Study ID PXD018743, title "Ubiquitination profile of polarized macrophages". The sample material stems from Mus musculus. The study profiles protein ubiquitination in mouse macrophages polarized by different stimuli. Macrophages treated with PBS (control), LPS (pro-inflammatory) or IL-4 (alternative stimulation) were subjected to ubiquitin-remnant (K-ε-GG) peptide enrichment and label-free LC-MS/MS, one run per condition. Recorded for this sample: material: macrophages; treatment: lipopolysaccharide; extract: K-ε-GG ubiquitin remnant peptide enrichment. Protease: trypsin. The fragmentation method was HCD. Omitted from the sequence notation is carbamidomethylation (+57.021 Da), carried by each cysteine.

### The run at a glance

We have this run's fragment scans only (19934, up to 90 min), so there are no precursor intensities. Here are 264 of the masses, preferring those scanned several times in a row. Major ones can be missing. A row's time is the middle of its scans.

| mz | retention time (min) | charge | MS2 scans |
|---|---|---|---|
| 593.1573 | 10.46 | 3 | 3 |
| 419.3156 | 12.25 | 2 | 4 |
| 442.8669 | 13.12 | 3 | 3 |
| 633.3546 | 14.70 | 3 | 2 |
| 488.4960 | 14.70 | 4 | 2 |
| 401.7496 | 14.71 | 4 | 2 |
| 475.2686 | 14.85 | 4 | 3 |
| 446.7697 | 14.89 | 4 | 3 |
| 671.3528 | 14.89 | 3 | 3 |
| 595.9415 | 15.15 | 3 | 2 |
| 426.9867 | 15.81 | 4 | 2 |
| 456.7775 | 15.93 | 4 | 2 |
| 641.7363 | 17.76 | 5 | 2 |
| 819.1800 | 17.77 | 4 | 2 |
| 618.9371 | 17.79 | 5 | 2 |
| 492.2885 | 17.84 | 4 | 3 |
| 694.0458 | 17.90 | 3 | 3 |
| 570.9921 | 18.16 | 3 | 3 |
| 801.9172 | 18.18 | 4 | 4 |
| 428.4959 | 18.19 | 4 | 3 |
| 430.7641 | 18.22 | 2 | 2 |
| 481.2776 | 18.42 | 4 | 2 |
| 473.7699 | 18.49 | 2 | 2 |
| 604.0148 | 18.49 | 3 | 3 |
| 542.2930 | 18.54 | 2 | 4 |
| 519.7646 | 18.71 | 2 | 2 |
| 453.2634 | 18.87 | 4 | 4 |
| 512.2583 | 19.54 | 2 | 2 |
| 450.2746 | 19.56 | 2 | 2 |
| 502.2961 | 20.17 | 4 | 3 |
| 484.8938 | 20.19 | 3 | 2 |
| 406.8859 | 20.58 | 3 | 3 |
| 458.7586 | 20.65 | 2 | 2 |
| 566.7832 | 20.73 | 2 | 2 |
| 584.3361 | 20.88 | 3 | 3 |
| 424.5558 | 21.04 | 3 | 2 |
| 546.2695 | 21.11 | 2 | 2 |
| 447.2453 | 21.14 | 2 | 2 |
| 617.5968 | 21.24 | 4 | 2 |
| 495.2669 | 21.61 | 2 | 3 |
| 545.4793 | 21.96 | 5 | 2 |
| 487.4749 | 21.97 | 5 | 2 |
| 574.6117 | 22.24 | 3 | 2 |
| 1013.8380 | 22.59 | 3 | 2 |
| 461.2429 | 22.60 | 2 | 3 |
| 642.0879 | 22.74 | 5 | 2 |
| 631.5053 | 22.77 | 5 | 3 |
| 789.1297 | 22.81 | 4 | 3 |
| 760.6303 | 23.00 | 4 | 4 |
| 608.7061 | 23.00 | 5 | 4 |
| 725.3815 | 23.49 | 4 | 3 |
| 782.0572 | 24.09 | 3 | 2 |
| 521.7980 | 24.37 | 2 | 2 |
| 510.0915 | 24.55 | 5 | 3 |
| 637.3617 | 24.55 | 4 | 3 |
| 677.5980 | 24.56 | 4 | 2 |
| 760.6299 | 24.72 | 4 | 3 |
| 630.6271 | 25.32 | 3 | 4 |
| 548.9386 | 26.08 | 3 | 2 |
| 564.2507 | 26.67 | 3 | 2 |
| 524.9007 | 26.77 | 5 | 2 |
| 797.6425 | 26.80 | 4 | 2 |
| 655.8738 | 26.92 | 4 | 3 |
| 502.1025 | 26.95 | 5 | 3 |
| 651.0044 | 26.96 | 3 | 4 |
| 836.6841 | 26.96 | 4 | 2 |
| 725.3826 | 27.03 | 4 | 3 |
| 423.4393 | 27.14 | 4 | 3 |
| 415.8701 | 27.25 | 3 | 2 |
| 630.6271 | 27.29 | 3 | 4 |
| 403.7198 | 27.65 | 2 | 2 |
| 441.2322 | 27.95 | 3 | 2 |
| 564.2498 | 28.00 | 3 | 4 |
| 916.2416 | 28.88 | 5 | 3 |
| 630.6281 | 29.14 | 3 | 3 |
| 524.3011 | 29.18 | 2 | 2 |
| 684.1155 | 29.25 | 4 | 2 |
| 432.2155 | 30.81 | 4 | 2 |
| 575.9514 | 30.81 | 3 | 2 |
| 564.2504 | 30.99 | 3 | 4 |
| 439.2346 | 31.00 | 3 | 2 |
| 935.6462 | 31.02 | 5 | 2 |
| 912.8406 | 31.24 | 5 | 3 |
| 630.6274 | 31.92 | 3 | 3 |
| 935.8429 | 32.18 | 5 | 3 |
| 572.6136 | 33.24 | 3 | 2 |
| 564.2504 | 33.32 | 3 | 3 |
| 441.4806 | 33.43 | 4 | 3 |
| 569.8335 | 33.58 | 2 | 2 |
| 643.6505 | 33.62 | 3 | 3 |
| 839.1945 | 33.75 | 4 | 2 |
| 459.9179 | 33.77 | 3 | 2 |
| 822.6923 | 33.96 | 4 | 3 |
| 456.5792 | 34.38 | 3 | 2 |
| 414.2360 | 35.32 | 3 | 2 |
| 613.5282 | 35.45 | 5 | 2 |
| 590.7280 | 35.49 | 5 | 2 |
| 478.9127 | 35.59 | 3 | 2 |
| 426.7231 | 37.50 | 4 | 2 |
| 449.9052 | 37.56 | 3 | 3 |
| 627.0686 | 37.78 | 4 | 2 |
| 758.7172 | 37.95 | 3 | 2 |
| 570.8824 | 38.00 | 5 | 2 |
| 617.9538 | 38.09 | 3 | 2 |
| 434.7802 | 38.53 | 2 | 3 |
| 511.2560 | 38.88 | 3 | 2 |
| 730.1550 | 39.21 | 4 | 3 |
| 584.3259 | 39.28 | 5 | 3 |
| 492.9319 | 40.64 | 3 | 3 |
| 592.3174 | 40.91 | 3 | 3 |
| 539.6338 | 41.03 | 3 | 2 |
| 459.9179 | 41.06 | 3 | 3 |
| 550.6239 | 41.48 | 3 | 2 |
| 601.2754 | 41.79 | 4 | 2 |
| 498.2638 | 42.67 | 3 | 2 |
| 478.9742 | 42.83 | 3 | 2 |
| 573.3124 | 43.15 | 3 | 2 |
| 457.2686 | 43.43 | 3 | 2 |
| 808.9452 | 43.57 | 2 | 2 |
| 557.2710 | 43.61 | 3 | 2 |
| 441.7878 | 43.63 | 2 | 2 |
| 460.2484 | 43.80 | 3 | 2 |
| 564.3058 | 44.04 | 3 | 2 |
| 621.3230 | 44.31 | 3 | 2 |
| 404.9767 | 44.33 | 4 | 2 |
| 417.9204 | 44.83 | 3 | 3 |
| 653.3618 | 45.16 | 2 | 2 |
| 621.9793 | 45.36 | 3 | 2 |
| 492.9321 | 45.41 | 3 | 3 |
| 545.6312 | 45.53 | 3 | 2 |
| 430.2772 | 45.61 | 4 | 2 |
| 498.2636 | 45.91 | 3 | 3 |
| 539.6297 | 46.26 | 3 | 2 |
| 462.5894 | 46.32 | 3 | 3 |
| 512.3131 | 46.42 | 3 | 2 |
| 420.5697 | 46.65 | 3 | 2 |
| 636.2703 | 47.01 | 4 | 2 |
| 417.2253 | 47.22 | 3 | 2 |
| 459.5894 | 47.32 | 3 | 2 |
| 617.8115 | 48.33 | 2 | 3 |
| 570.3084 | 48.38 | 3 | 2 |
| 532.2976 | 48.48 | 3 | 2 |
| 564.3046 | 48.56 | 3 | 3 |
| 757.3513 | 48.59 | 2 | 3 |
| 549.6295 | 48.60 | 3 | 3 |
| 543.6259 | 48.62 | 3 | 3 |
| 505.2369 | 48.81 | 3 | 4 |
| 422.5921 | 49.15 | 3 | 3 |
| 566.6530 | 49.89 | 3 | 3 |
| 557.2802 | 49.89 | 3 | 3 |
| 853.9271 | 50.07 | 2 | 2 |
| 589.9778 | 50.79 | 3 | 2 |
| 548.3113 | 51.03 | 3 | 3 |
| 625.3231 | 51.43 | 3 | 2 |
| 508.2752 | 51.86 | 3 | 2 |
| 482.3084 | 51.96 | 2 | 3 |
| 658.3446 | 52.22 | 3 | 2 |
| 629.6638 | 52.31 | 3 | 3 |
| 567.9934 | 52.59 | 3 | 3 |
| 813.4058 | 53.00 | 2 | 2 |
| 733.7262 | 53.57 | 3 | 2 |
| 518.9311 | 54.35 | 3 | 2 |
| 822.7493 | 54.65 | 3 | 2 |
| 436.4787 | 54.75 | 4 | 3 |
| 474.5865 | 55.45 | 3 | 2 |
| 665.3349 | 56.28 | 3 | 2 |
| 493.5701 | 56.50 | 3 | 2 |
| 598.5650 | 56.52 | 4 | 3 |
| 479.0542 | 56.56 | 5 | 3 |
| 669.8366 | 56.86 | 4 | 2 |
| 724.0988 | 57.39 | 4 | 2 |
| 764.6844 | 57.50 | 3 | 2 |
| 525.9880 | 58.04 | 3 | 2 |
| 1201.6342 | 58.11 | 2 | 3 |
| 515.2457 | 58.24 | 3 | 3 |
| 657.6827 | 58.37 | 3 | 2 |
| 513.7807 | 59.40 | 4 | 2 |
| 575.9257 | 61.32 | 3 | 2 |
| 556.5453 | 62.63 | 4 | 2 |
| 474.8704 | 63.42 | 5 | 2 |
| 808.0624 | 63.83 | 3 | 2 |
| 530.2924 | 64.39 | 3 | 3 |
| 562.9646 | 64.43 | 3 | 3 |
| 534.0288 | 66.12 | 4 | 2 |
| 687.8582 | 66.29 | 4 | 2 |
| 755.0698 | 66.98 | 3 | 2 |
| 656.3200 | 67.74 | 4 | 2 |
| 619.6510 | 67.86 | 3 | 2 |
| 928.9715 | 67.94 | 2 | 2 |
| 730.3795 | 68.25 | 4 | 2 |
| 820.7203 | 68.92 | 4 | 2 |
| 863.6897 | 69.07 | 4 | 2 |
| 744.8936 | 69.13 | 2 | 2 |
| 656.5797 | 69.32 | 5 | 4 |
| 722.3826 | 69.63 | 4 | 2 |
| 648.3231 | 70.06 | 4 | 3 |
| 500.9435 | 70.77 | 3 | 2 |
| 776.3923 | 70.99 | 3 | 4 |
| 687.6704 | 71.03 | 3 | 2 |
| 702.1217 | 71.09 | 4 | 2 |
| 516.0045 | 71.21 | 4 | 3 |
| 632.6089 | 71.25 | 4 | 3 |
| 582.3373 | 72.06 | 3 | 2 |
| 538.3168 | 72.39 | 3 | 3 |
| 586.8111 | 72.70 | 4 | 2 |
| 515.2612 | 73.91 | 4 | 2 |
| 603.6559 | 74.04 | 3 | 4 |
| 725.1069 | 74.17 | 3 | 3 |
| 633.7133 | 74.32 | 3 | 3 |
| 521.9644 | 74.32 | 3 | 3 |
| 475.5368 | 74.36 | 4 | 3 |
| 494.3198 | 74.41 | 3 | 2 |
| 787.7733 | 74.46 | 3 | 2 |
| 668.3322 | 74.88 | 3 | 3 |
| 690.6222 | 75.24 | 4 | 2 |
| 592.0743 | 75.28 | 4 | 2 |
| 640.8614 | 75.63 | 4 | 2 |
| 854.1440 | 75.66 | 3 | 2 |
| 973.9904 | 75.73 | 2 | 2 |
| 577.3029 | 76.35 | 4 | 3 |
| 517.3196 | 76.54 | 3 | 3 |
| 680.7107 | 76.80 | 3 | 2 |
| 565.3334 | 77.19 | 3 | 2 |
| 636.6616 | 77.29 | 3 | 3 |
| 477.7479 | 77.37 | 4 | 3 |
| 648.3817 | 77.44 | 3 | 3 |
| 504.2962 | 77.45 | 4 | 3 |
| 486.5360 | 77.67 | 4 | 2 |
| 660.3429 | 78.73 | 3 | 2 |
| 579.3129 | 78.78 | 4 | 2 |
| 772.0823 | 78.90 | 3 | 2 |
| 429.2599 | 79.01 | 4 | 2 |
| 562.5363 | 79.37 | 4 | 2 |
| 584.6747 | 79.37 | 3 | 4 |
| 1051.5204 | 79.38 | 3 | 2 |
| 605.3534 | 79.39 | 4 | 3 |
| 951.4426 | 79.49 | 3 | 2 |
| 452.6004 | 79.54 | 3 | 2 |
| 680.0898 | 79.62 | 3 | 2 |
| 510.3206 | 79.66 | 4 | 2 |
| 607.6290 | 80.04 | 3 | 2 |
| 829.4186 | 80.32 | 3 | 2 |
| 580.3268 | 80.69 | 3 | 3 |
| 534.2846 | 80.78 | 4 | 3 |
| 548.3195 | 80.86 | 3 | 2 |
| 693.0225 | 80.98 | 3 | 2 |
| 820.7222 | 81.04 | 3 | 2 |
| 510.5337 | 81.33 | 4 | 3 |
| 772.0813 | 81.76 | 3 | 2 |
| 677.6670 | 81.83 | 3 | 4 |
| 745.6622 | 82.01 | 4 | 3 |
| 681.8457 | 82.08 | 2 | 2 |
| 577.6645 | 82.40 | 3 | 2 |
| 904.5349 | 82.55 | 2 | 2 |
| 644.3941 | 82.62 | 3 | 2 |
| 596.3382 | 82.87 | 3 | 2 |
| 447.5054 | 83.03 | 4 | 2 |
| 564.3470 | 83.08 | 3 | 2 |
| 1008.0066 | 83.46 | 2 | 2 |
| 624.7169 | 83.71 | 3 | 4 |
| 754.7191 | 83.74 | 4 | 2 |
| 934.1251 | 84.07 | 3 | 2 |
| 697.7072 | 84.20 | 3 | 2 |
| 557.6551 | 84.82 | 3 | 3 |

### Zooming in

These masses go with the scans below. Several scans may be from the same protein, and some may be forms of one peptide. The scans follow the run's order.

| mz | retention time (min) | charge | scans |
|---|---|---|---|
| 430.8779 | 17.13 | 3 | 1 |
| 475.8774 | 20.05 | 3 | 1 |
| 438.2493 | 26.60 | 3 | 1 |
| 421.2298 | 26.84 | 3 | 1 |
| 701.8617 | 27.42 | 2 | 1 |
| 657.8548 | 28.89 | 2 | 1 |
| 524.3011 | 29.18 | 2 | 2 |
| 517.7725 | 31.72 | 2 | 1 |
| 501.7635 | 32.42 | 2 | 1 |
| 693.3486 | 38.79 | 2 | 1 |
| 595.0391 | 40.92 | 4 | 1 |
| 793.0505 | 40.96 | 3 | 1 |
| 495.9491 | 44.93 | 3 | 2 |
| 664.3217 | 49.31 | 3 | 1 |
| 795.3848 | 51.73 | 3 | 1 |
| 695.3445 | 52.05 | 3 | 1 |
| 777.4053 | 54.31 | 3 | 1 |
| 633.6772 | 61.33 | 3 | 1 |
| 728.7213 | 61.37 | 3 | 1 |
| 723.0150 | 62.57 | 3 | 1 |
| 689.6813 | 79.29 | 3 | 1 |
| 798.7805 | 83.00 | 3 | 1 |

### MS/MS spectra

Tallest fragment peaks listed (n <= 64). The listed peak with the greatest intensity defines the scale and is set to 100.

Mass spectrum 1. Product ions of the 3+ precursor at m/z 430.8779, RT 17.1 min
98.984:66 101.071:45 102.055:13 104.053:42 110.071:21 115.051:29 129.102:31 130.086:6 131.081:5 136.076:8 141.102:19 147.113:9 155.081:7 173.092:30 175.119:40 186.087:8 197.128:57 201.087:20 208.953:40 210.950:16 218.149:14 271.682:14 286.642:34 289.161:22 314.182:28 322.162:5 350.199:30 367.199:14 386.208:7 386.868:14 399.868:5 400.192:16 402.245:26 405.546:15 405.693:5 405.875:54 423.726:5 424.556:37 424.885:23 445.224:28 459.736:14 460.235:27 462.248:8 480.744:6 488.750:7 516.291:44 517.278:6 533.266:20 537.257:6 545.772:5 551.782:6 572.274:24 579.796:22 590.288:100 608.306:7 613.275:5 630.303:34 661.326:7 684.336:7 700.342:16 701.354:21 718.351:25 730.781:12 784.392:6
Peptide matches:
1. K(gg)AMQGAGTQER - probable
Fragment assignments: 175.119 = y1 | 533.266 = y4 | 590.288 = y5 | 661.326 = y6 | 718.351 = y7 | 314.182 = b2 | 445.224 = b3 | 630.303 = b5 | 572.274 = y5-18 | 286.642 = y5-18^2+ | 322.162 = y6-18^2+ | 700.342 = y7-18 | 613.275 = b5-17 | 186.087 = GAG internal | 101.071 = Imm-Q | 102.055 = Imm-E | 104.053 = Imm-M

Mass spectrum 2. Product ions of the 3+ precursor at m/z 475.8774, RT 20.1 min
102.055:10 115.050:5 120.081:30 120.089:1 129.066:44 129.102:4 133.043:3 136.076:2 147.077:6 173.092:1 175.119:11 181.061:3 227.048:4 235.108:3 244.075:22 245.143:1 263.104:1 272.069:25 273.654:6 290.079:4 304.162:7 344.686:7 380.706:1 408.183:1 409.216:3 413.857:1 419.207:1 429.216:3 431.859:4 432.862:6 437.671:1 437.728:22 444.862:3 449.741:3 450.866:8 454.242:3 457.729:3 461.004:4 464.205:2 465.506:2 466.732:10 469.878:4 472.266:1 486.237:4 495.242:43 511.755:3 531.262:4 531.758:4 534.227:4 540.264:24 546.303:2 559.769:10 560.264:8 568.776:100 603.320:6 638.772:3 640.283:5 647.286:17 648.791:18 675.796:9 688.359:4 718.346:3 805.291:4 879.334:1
Peptide matches:
1. ECFDRDGK(gg)ER - secure
Fragment assignments: 175.119 = y1 | 304.162 = y2 | 546.303 = y3 | 273.654 = y3^2+ | 603.320 = y4 | 718.346 = y5 | 437.728 = y6^2+ | 495.242 = y7^2+ | 568.776 = y8^2+ | 648.791 = y9^2+ | 432.862 = y9^3+ | 290.079 = b2 | 429.216 = y6-17^2+ | 486.237 = y7-18^2+ | 559.769 = y8-18^2+ | 560.264 = y8-17^2+ | 640.283 = y9-17^2+ | 272.069 = b2-18 | 805.291 = b6-18 | 102.055 = a1 | 469.878 = prec-18^3+ | 235.108 = FD-28 internal | 263.104 = FD internal | 534.227 = FDRD internal | 120.081 = Imm-F | 133.043 = Imm-C(cam)

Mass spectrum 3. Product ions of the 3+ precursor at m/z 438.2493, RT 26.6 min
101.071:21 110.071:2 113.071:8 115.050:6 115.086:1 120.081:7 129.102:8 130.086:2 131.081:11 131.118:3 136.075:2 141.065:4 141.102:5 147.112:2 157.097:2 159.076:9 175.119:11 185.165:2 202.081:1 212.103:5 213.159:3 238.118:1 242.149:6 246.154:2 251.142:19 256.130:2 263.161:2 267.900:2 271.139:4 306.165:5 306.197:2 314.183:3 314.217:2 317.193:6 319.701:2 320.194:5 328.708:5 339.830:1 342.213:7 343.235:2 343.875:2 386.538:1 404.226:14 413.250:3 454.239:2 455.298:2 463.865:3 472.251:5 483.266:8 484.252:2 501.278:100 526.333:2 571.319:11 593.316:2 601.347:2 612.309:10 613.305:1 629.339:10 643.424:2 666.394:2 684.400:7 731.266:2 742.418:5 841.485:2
Peptide matches:
1. GTAK(gg)VLQPSAAR - secure
Fragment assignments: 175.119 = y1 | 246.154 = y2 | 317.193 = y3 | 404.226 = y4 | 501.278 = y5 | 251.142 = y5^2+ | 629.339 = y6 | 742.418 = y7 | 841.485 = y8 | 159.076 = b2 | 472.251 = b4 | 571.319 = b5 | 684.400 = b6 | 483.266 = y5-18 | 484.252 = y5-17 | 612.309 = y6-17 | 306.165 = y6-18^2+ | 141.065 = b2-18 | 212.103 = b3-18 | 454.239 = b4-18 | 666.394 = b6-18 | 131.081 = a2 | 185.165 = VL-28 internal | 213.159 = VL internal | 238.118 = PSA-18 internal | 242.149 = LQ internal | 256.130 = PSA internal | 314.183 = AK(gg) internal | 314.217 = K(gg)V-28 internal | 342.213 = K(gg)V internal | 413.250 = AK(gg)V internal | 455.298 = K(gg)VL internal | 526.333 = AK(gg)VL internal | 101.071 = Imm-Q

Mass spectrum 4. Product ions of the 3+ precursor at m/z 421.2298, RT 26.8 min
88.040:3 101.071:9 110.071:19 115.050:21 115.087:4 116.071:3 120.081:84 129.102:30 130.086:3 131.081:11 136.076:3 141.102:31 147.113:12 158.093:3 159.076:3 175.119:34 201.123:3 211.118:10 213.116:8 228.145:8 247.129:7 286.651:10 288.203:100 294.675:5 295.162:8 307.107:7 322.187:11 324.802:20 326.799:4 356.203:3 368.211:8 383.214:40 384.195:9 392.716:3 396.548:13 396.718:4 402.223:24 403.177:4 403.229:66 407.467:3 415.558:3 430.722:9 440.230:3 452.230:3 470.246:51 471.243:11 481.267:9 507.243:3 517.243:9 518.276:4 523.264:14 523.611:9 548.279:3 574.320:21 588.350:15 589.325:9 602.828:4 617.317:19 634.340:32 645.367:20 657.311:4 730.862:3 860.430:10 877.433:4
Peptide matches:
1. ARQNFK(gg)DLR - secure
Fragment assignments: 175.119 = y1 | 288.203 = y2 | 403.229 = y3 | 645.367 = y4 | 396.718 = y5^2+ | 228.145 = b2 | 356.203 = b3 | 470.246 = b4 | 617.317 = b5 | 158.093 = y1-17 | 211.118 = b2-17 | 415.558 = prec-17^3+ | 88.040 = Imm-D | 101.071 = Imm-Q | 120.081 = Imm-F

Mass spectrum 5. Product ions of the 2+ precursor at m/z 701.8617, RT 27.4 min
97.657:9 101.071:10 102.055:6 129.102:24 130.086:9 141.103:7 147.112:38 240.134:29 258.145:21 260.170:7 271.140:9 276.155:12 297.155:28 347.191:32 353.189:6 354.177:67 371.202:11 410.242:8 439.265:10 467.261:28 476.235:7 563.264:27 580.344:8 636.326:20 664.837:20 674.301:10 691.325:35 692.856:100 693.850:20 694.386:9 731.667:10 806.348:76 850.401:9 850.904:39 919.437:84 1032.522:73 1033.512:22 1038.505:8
Peptide matches:
1. QK(gg)ILDQSEAEK - secure
Fragment assignments: 147.112 = y1 | 276.155 = y2 | 347.191 = y3 | 476.235 = y4 | 563.264 = y5 | 691.325 = y6 | 806.348 = y7 | 919.437 = y8 | 1032.522 = y9 | 371.202 = b2 | 129.102 = y1-18 | 130.086 = y1-17 | 258.145 = y2-18 | 674.301 = y6-17 | 353.189 = b2-18 | 354.177 = b2-17 | 467.261 = b3-17 | 580.344 = b4-17 | 694.386 = b5-18 | 1038.505 = b8-18 | 101.071 = a1 | 692.856 = prec-18^2+ | 102.055 = Imm-E

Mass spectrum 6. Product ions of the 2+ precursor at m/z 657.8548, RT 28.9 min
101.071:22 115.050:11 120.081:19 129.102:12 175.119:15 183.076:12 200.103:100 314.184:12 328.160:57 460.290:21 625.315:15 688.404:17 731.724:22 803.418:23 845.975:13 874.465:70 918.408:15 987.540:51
Peptide matches:
1. AQQLADVEAK(gg)K - probable
Fragment assignments: 460.290 = y3 | 688.404 = y5 | 803.418 = y6 | 874.465 = y7 | 987.540 = y8 | 200.103 = b2 | 328.160 = b3 | 129.102 = y1-18 | 183.076 = b2-17 | 314.184 = AK(gg) internal | 101.071 = Imm-Q

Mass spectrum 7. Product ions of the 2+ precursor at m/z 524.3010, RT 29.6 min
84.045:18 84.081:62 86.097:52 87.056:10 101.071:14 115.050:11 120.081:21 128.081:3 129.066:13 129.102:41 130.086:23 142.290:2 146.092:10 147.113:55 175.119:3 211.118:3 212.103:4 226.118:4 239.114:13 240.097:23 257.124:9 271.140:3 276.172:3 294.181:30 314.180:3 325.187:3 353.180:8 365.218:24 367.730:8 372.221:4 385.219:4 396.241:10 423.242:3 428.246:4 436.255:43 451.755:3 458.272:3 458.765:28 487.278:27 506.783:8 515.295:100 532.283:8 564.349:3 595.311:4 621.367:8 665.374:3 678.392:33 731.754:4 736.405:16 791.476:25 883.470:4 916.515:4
Peptide matches:
1. QQIK(gg)AAFK - secure
Fragment assignments: 147.113 = y1 | 294.181 = y2 | 365.218 = y3 | 436.255 = y4 | 678.392 = y5 | 791.476 = y6 | 396.241 = y6^2+ | 257.124 = b2 | 129.102 = y1-18 | 130.086 = y1-17 | 276.172 = y2-18 | 451.755 = y7-17^2+ | 239.114 = b2-18 | 240.097 = b2-17 | 353.180 = b3-17 | 665.374 = b5-18 | 736.405 = b6-18 | 883.470 = b7-18 | 101.071 = a1 | 515.295 = prec-18^2+ | 314.180 = K(gg)A internal | 385.219 = K(gg)AA internal | 532.283 = K(gg)AAF internal | 84.045 = Imm-Q-17 | 84.081 = Imm-K-17 | 86.097 = Imm-L/I | 120.081 = Imm-F

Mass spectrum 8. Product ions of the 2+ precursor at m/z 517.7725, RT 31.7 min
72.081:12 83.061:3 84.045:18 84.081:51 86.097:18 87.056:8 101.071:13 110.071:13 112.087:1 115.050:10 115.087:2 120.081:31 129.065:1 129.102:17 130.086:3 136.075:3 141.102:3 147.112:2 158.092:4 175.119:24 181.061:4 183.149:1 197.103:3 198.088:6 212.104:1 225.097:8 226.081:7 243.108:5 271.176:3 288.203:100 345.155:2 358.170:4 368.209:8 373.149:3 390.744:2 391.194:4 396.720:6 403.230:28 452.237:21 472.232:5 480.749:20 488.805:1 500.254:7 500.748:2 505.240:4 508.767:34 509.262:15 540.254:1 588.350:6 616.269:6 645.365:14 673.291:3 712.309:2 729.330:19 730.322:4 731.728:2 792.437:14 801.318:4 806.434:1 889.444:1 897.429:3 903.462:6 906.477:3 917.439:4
Relative to scan 4, the neutral mass is about 227.14 Da lighter. Recurring here: that scan's y1, y2, y3, y4 and y5^2+. Shifted by that mass: scan 4's b4 to 243.108 (b2 here).
Peptide matches:
1. QNFK(gg)DLR - secure
Fragment assignments: 175.119 = y1 | 288.203 = y2 | 403.230 = y3 | 645.365 = y4 | 792.437 = y5 | 396.720 = y5^2+ | 906.477 = y6 | 243.108 = b2 | 158.092 = y1-17 | 271.176 = y2-17 | 889.444 = y6-17 | 225.097 = b2-18 | 226.081 = b2-17 | 373.149 = b3-17 | 729.330 = b5-18 | 101.071 = a1 | 508.767 = prec-18^2+ | 509.262 = prec-17^2+ | 358.170 = K(gg)D internal | 505.240 = FK(gg)D internal | 84.045 = Imm-Q-17 | 86.097 = Imm-L/I | 87.056 = Imm-N | 112.087 = Imm-R-17 | 120.081 = Imm-F

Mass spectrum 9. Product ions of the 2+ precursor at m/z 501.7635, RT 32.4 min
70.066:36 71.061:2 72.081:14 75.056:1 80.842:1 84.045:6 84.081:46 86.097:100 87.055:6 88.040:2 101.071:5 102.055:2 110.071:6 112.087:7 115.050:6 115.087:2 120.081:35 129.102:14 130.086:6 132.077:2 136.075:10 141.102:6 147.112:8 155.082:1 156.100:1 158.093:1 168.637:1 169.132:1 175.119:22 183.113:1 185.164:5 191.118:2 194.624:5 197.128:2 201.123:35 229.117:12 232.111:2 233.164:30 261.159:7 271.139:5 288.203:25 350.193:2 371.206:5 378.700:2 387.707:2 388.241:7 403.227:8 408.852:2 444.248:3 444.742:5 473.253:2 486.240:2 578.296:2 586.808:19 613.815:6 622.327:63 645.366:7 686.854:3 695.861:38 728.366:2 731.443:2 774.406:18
Peptide matches:
1. DLEK(gg)DIR - secure
Fragment assignments: 175.119 = y1 | 288.203 = y2 | 403.227 = y3 | 645.366 = y4 | 774.406 = y5 | 387.707 = y5^2+ | 444.248 = y6^2+ | 229.117 = b2 | 158.093 = y1-17 | 378.700 = y5-18^2+ | 88.040 = a1 | 201.123 = a2 | 84.045 = Imm-E-18 | 86.097 = Imm-L/I | 102.055 = Imm-E | 112.087 = Imm-R-17

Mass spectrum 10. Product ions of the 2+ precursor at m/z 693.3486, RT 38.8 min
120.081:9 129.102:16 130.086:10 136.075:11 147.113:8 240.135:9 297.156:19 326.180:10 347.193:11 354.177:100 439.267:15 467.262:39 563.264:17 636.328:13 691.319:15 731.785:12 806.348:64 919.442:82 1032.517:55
Relative to scan 5, this peptide measures about 17.03 Da lighter. Recurring here: that scan's y1, y3, y5, y6, y7, y8 and y9. Shifted by that mass: scan 5's b2 to 354.177.
Peptide matches:
1. (pyro)-QK(gg)ILDQSEAEK - secure
Fragment assignments: 147.113 = y1 | 347.193 = y3 | 563.264 = y5 | 691.319 = y6 | 806.348 = y7 | 919.442 = y8 | 1032.517 = y9 | 354.177 = b2 | 467.262 = b3 | 129.102 = y1-18 | 130.086 = y1-17 | 326.180 = a2 | 439.267 = a3

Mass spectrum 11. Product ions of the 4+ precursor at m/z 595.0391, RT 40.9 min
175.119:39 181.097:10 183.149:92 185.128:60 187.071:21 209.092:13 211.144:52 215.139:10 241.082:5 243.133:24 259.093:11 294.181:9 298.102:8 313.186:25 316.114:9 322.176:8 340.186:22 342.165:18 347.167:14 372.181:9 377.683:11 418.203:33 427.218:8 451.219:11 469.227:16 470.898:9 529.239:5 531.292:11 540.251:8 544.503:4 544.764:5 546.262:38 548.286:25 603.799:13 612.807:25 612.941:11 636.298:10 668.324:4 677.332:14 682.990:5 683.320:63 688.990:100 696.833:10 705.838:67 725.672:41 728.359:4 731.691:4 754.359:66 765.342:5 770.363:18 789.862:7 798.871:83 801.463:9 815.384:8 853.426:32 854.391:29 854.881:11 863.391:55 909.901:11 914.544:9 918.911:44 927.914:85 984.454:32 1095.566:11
Peptide matches:
1. ALQPLEEGEGEEK(gg)VAHQAGDR - secure
Fragment assignments: 175.119 = y1 | 347.167 = y3 | 418.203 = y4 | 546.262 = y5 | 683.320 = y6 | 342.165 = y6^2+ | 754.359 = y7 | 377.683 = y7^2+ | 853.426 = y8 | 427.218 = y8^2+ | 1095.566 = y9 | 548.286 = y9^2+ | 612.807 = y10^2+ | 677.332 = y11^2+ | 705.838 = y12^2+ | 470.898 = y12^3+ | 770.363 = y13^2+ | 798.871 = y14^2+ | 863.391 = y15^2+ | 927.914 = y16^2+ | 984.454 = y17^2+ | 688.990 = y18^3+ | 185.128 = b2 | 313.186 = b3 | 529.239 = y5-17 | 603.799 = y10-18^2+ | 668.324 = y11-18^2+ | 696.833 = y12-18^2+ | 789.862 = y14-18^2+ | 854.391 = y15-18^2+ | 854.881 = y15-17^2+ | 918.911 = y16-18^2+ | 183.149 = PL-28 internal | 187.071 = EG internal | 211.144 = PL internal | 215.139 = LE-28 internal | 241.082 = EE-18 internal | 243.133 = LE internal | 259.093 = EE internal | 298.102 = EEG-18 internal | 316.114 = EEG internal | 322.176 = PLE-18 internal | 340.186 = PLE internal | 469.227 = PLEE internal

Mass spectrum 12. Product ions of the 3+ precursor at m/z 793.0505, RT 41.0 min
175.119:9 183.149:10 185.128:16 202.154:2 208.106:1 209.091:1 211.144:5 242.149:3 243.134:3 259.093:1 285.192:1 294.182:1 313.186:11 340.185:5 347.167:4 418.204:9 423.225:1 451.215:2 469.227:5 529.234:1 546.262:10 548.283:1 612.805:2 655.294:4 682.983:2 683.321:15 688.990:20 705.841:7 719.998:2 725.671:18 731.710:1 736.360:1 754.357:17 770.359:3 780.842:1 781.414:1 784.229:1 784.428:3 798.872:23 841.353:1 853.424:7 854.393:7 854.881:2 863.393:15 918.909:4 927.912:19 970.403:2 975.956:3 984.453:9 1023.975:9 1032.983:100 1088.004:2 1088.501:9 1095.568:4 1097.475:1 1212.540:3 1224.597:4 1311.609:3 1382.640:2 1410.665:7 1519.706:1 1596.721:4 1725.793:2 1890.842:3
Same neutral mass as scan 11, in a different charge state and at about the same time. The peaks in common include scan 11's y10^2+, y12^2+, y13^2+, y14^2+, y15^2+, y16^2+, y17^2+ and y18^3+.
Peptide matches:
1. ALQPLEEGEGEEK(gg)VAHQAGDR - secure
Fragment assignments: 175.119 = y1 | 347.167 = y3 | 418.204 = y4 | 546.262 = y5 | 683.321 = y6 | 754.357 = y7 | 853.424 = y8 | 1095.568 = y9 | 548.283 = y9^2+ | 1224.597 = y10 | 612.805 = y10^2+ | 1410.665 = y12 | 705.841 = y12^2+ | 770.359 = y13^2+ | 1596.721 = y14 | 798.872 = y14^2+ | 1725.793 = y15 | 863.393 = y15^2+ | 927.912 = y16^2+ | 984.453 = y17^2+ | 1032.983 = y18^2+ | 688.990 = y18^3+ | 185.128 = b2 | 313.186 = b3 | 781.414 = b7 | 529.234 = y5-17 | 854.393 = y15-18^2+ | 854.881 = y15-17^2+ | 918.909 = y16-18^2+ | 975.956 = y17-17^2+ | 1023.975 = y18-18^2+ | 1088.004 = y19-18^2+ | 1088.501 = y19-17^2+ | 285.192 = a3 | 183.149 = PL-28 internal | 211.144 = PL internal | 242.149 = LQ internal | 243.134 = LE internal | 259.093 = EE internal | 340.185 = PLE internal | 469.227 = PLEE internal | 655.294 = PLEEGE internal

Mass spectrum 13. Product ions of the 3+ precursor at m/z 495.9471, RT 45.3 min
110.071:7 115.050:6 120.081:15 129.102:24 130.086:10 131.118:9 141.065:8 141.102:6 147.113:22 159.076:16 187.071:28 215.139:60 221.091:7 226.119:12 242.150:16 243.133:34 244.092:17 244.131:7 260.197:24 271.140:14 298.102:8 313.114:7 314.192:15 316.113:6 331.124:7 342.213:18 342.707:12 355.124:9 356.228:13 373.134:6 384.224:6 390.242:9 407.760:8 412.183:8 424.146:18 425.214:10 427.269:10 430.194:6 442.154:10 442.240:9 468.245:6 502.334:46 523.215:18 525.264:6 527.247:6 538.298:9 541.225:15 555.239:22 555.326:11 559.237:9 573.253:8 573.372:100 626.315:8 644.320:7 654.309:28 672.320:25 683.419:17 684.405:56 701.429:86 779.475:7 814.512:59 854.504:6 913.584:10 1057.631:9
Peptide matches:
1. IEGEGSVLQAK(gg)LK - secure
Fragment assignments: 147.113 = y1 | 260.197 = y2 | 502.334 = y3 | 573.372 = y4 | 701.429 = y5 | 814.512 = y6 | 407.760 = y6^2+ | 913.584 = y7 | 1057.631 = y9 | 243.133 = b2 | 573.253 = b6 | 672.320 = b7 | 129.102 = y1-18 | 130.086 = y1-17 | 684.405 = y5-17 | 342.707 = y5-17^2+ | 555.239 = b6-18 | 654.309 = b7-18 | 215.139 = a2 | 644.320 = a7 | 159.076 = EG-28 internal | 187.071 = EG internal | 226.119 = GSV-18 internal | 242.150 = LQ internal | 244.092 = GEG internal | 244.131 = GSV internal | 298.102 = EGE-18 internal | 316.113 = EGE internal | 331.124 = GEGS internal | 356.228 = K(gg)L internal | 373.134 = EGEG internal | 427.269 = AK(gg)L internal | 442.240 = QAK(gg) internal | 555.326 = LQAK(gg) internal

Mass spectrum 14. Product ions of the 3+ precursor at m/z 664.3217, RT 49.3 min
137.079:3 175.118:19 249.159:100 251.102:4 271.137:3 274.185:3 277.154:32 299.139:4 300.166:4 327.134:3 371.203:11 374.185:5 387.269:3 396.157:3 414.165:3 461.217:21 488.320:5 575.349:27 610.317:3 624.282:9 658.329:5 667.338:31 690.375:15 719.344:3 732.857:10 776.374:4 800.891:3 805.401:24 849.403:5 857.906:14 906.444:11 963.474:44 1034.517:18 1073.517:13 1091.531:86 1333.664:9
Peptide matches:
1. LYYSMK(gg)GAGTDDSTLVR - secure
Fragment assignments: 175.118 = y1 | 274.185 = y2 | 387.269 = y3 | 488.320 = y4 | 575.349 = y5 | 690.375 = y6 | 805.401 = y7 | 906.444 = y8 | 963.474 = y9 | 1034.517 = y10 | 1091.531 = y11 | 1333.664 = y12 | 667.338 = y12^2+ | 732.857 = y13^2+ | 776.374 = y14^2+ | 857.906 = y15^2+ | 277.154 = b2 | 1073.517 = y11-18 | 249.159 = a2 | 251.102 = YS internal | 299.139 = YY-28 internal | 300.166 = K(gg)G internal | 327.134 = YY internal | 371.203 = K(gg)GA internal | 374.185 = MK(gg) internal | 396.157 = YYS-18 internal | 414.165 = YYS internal | 461.217 = SMK(gg) internal | 624.282 = YSMK(gg) internal

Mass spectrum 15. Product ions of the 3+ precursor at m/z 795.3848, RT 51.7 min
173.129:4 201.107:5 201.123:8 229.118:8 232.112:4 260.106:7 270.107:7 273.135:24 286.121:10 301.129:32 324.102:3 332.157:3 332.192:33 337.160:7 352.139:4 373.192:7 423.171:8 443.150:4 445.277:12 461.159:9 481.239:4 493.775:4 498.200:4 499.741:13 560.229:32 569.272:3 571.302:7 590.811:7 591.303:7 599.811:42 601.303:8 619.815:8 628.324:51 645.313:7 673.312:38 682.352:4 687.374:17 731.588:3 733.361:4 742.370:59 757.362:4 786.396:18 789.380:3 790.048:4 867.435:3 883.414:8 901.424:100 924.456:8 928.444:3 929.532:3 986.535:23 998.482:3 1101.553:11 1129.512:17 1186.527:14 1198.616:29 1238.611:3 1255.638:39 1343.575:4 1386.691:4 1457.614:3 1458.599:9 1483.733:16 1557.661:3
Peptide matches:
1. HYCVILDPMGPDGK(gg)NQLGQK - secure
Fragment assignments: 332.192 = y3 | 445.277 = y4 | 687.374 = y6 | 986.535 = y8 | 493.775 = y8^2+ | 1101.553 = y9 | 1198.616 = y10 | 599.811 = y10^2+ | 1255.638 = y11 | 628.324 = y11^2+ | 1386.691 = y12 | 1483.733 = y13 | 742.370 = y13^2+ | 301.129 = b2 | 461.159 = b3 | 560.229 = b4 | 673.312 = b5 | 337.160 = b5^2+ | 786.396 = b6 | 901.424 = b7 | 998.482 = b8 | 499.741 = b8^2+ | 1129.512 = b9 | 1186.527 = b10 | 590.811 = y10-18^2+ | 591.303 = y10-17^2+ | 1238.611 = y11-17 | 619.815 = y11-17^2+ | 733.361 = y13-18^2+ | 443.150 = b3-18 | 883.414 = b7-18 | 273.135 = a2 | 645.313 = a5 | 789.380 = prec-18^3+ | 201.123 = LD-28 internal | 229.118 = LD internal | 232.112 = CV-28 internal | 260.106 = CV internal | 270.107 = GPD internal | 286.121 = PMG internal | 324.102 = YC internal | 373.192 = CVI internal | 423.171 = YCV internal | 498.200 = PMGPD internal

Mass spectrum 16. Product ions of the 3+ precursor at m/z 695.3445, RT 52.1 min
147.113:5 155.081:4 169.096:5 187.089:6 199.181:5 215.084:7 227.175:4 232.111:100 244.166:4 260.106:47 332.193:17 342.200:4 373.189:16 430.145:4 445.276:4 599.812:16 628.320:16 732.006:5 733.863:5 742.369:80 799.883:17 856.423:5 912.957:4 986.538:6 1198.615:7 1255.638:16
Compared with scan 15, the neutral mass is about 300.12 Da lighter. Shared peaks include scan 15's y3, y4, y8, y10, y10^2+, y11, y11^2+ and y13^2+. Moved by the same mass: scan 15's b4 to 260.106 (b2 here), b5 to 373.189 (b3 here).
Peptide matches:
1. CVILDPMGPDGK(gg)NQLGQK - secure
Fragment assignments: 147.113 = y1 | 332.193 = y3 | 445.276 = y4 | 986.538 = y8 | 1198.615 = y10 | 599.812 = y10^2+ | 1255.638 = y11 | 628.320 = y11^2+ | 742.369 = y13^2+ | 799.883 = y14^2+ | 856.423 = y15^2+ | 260.106 = b2 | 373.189 = b3 | 232.111 = a2 | 155.081 = GP internal | 199.181 = IL-28 internal | 227.175 = IL internal | 342.200 = ILD internal

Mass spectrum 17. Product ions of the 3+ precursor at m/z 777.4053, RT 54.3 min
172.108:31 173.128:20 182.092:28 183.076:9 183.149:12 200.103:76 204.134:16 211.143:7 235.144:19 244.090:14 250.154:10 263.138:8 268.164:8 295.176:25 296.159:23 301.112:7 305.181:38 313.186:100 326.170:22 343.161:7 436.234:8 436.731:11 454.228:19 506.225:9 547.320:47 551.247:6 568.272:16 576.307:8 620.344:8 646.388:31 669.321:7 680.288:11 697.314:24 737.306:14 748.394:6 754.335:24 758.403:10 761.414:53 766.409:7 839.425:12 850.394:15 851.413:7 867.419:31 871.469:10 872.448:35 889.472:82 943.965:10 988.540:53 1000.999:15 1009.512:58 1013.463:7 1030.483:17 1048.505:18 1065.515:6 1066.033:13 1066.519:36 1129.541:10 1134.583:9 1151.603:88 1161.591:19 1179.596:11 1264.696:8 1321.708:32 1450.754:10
Peptide matches:
1. QAIPLDQNEGIYVQDVK(gg)TGK - secure
Fragment assignments: 204.134 = y2 | 305.181 = y3 | 547.320 = y4 | 646.388 = y5 | 761.414 = y6 | 889.472 = y7 | 988.540 = y8 | 1151.603 = y9 | 576.307 = y9^2+ | 1264.696 = y10 | 1321.708 = y11 | 1450.754 = y12 | 200.103 = b2 | 313.186 = b3 | 766.409 = b7 | 1066.519 = b10 | 1179.596 = b11 | 871.469 = y7-18 | 872.448 = y7-17 | 436.234 = y7-18^2+ | 436.731 = y7-17^2+ | 1134.583 = y9-17 | 1000.999 = y17-17^2+ | 182.092 = b2-18 | 183.076 = b2-17 | 295.176 = b3-18 | 296.159 = b3-17 | 620.344 = b6-18 | 748.394 = b7-18 | 1048.505 = b10-18 | 1161.591 = b11-18 | 172.108 = a2 | 183.149 = IP-28 internal | 211.143 = IP internal | 235.144 = YV-28 internal | 244.090 = DQ internal | 263.138 = YV internal | 301.112 = NEG internal | 326.170 = PLD internal | 343.161 = VQD internal | 454.228 = PLDQ internal | 506.225 = YVQD internal | 568.272 = PLDQN internal | 697.314 = PLDQNE internal

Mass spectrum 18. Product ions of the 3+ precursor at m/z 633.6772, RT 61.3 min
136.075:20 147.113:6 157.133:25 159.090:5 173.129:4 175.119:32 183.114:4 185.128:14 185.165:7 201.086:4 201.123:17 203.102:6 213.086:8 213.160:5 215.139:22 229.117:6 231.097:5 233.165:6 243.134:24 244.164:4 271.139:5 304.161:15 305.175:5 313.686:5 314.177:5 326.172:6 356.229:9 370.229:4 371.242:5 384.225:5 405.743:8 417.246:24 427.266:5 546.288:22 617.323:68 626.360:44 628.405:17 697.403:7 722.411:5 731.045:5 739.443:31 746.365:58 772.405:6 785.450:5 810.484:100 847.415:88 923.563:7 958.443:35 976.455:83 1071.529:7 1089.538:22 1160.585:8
Peptide matches:
1. LK(gg)AQALAIETEAELER - secure
Fragment assignments: 175.119 = y1 | 304.161 = y2 | 417.246 = y3 | 546.288 = y4 | 617.323 = y5 | 746.365 = y6 | 847.415 = y7 | 976.455 = y8 | 1089.538 = y9 | 1160.585 = y10 | 772.405 = y14^2+ | 356.229 = b2 | 427.266 = b3 | 626.360 = b5 | 313.686 = b5^2+ | 739.443 = b6 | 370.229 = b6^2+ | 810.484 = b7 | 405.743 = b7^2+ | 923.563 = b8 | 958.443 = y8-18 | 1071.529 = y9-18 | 305.175 = b5-17^2+ | 722.411 = b6-17 | 157.133 = AL-28 internal | 185.128 = AL internal | 201.086 = EA internal | 203.102 = ET-28 internal | 213.086 = ET-18 internal | 215.139 = IE-28 internal | 231.097 = ET internal | 243.134 = IE internal | 271.139 = AQA internal | 384.225 = AQAL internal

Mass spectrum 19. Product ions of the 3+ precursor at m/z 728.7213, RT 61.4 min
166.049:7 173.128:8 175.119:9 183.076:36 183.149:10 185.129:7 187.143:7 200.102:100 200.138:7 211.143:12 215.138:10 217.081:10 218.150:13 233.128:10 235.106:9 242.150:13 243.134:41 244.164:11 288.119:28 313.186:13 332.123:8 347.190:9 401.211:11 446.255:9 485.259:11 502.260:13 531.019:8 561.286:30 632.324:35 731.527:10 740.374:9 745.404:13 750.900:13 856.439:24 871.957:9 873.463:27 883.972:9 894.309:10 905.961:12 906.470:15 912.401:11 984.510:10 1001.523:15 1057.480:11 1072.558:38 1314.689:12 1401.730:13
Peptide matches:
1. AQLELEVSK(gg)AQQLADVEAK - secure
Fragment assignments: 218.150 = y2 | 347.190 = y3 | 446.255 = y4 | 561.286 = y5 | 632.324 = y6 | 745.404 = y7 | 873.463 = y8 | 1001.523 = y9 | 1072.558 = y10 | 1314.689 = y11 | 1401.730 = y12 | 750.900 = y13^2+ | 871.957 = y15^2+ | 200.102 = b2 | 313.186 = b3 | 200.138 = y2-18 | 856.439 = y8-17 | 183.076 = b2-17 | 185.129 = LA internal | 215.138 = LE-28 internal | 242.150 = QL internal | 243.134 = LE internal | 401.211 = SK(gg)A internal | 485.259 = LELE internal

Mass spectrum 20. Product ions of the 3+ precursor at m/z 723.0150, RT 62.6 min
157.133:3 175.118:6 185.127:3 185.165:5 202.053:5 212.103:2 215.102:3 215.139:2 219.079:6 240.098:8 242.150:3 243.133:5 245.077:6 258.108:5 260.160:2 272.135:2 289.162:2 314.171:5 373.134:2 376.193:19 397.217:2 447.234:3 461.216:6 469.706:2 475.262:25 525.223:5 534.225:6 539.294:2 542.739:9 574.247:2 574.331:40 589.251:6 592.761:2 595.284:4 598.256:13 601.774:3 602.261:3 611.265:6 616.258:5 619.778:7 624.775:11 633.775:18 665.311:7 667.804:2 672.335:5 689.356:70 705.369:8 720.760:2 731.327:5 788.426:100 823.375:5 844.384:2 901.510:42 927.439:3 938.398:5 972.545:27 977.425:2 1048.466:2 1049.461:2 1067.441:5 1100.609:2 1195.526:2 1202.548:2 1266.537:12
Peptide matches:
1. AM(ox)K(gg)GFGTDEQAIVDVVSNR - probable
Fragment assignments: 175.118 = y1 | 289.162 = y2 | 376.193 = y3 | 475.262 = y4 | 574.331 = y5 | 689.356 = y6 | 788.426 = y7 | 901.510 = y8 | 972.545 = y9 | 1100.609 = y10 | 219.079 = b2 | 461.216 = b3 | 665.311 = b5 | 823.375 = b7 | 938.398 = b8 | 469.706 = b8^2+ | 1067.441 = b9 | 534.225 = b9^2+ | 598.256 = b10^2+ | 1266.537 = b11 | 633.775 = b11^2+ | 272.135 = y2-17 | 672.335 = y6-17 | 397.217 = b3-64 | 525.223 = b9-18^2+ | 589.251 = b10-18^2+ | 1202.548 = b11-64 | 624.775 = b11-18^2+ | 157.133 = AI-28 internal | 185.127 = AI internal | 215.102 = VD internal | 240.098 = EQ-18 internal | 245.077 = DE internal | 258.108 = EQ internal | 314.171 = VDV internal | 373.134 = DEQ internal | 447.234 = K(gg)GF internal

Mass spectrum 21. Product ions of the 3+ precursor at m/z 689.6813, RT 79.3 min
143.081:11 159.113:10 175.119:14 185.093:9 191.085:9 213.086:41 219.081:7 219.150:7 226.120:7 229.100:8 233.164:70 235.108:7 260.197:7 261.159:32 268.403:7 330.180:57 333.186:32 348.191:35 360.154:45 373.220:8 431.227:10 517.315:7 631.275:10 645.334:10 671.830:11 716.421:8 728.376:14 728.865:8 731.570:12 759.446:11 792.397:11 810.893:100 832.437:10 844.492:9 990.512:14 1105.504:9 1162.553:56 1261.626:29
Peptide matches:
1. LFSVPDFVGDACK(gg)AIASR - secure
Fragment assignments: 175.119 = y1 | 333.186 = y3 | 759.446 = y6 | 990.512 = y8 | 1162.553 = y10 | 1261.626 = y11 | 810.893 = y14^2+ | 261.159 = b2 | 348.191 = b3 | 330.180 = b3-18 | 233.164 = a2 | 185.093 = PD-28 internal | 213.086 = PD internal | 235.108 = FS internal | 360.154 = PDF internal | 431.227 = FSVP internal | 631.275 = PDFVGD internal

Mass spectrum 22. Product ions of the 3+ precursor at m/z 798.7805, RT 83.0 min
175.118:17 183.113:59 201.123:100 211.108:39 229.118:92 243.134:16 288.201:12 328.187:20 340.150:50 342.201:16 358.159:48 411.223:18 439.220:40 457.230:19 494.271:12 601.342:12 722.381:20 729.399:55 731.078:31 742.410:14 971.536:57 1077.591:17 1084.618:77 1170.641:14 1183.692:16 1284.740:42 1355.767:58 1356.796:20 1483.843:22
Peptide matches:
1. EVEVVEIIQATVIK(gg)QNQALR - secure
Fragment assignments: 175.118 = y1 | 288.201 = y2 | 601.342 = y5 | 729.399 = y6 | 971.536 = y7 | 1084.618 = y8 | 1183.692 = y9 | 1284.740 = y10 | 1355.767 = y11 | 1483.843 = y12 | 742.410 = y12^2+ | 229.118 = b2 | 358.159 = b3 | 457.230 = b4 | 211.108 = b2-18 | 340.150 = b3-18 | 439.220 = b4-18 | 201.123 = a2 | 243.134 = EI internal | 328.187 = VEV internal | 342.201 = VEI internal

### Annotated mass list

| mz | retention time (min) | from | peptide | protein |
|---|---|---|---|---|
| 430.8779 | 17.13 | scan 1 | K(gg)AMQGAGTQER | Anxa7 |
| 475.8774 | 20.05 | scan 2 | ECFDRDGK(gg)ER | Mvp |
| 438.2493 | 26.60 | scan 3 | GTAK(gg)VLQPSAAR | Mvp |
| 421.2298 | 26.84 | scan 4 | ARQNFK(gg)DLR | Mvp |
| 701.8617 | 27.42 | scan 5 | QK(gg)ILDQSEAEK | Mvp |
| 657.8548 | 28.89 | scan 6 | AQQLADVEAK(gg)K | Mvp |
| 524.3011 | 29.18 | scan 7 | QQIK(gg)AAFK | Anxa7 |
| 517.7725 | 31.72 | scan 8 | QNFK(gg)DLR | Mvp |
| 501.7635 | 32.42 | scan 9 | DLEK(gg)DIR | Anxa7 |
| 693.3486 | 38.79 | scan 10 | (pyro)-QK(gg)ILDQSEAEK | Mvp |
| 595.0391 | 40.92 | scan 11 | ALQPLEEGEGEEK(gg)VAHQAGDR | Mvp |
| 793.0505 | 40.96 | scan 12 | ALQPLEEGEGEEK(gg)VAHQAGDR | Mvp |
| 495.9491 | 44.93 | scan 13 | IEGEGSVLQAK(gg)LK | Mvp |
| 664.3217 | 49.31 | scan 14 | LYYSMK(gg)GAGTDDSTLVR | Anxa7 |
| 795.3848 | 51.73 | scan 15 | HYCVILDPMGPDGK(gg)NQLGQK | Mvp |
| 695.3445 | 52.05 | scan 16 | CVILDPMGPDGK(gg)NQLGQK | Mvp |
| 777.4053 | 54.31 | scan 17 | QAIPLDQNEGIYVQDVK(gg)TGK | Mvp |
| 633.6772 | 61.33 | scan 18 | LK(gg)AQALAIETEAELER | Mvp |
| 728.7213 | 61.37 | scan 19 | AQLELEVSK(gg)AQQLADVEAK | Mvp |
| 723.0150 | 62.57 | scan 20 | AM(ox)K(gg)GFGTDEQAIVDVVSNR | Anxa7 |
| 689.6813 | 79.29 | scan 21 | LFSVPDFVGDACK(gg)AIASR | Mvp |
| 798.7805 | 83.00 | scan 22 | EVEVVEIIQATVIK(gg)QNQALR | Mvp |

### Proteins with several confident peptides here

- Scans 1, 7, 9, 14 and 20: 5 peptides of Annexin A7 (Anxa7, Q07076). These scans cover residues 172-190, 196-203, 243-253, 281-287 and 400-416 of its 463 residues.
- Scans 2, 3, 4, 5, 6, 8, 10, 11, 12, 13, 15, 16, 17, 18, 19, 21 and 22: 15 peptides of Major vault protein (Mvp, Q9EQK5). These scans cover residues 156-175, 181-190, 231-239, 280-299, 336-356, 378-397, 441-452, 561-578, 691-701, 735-761 and 775-794 of its 861 residues.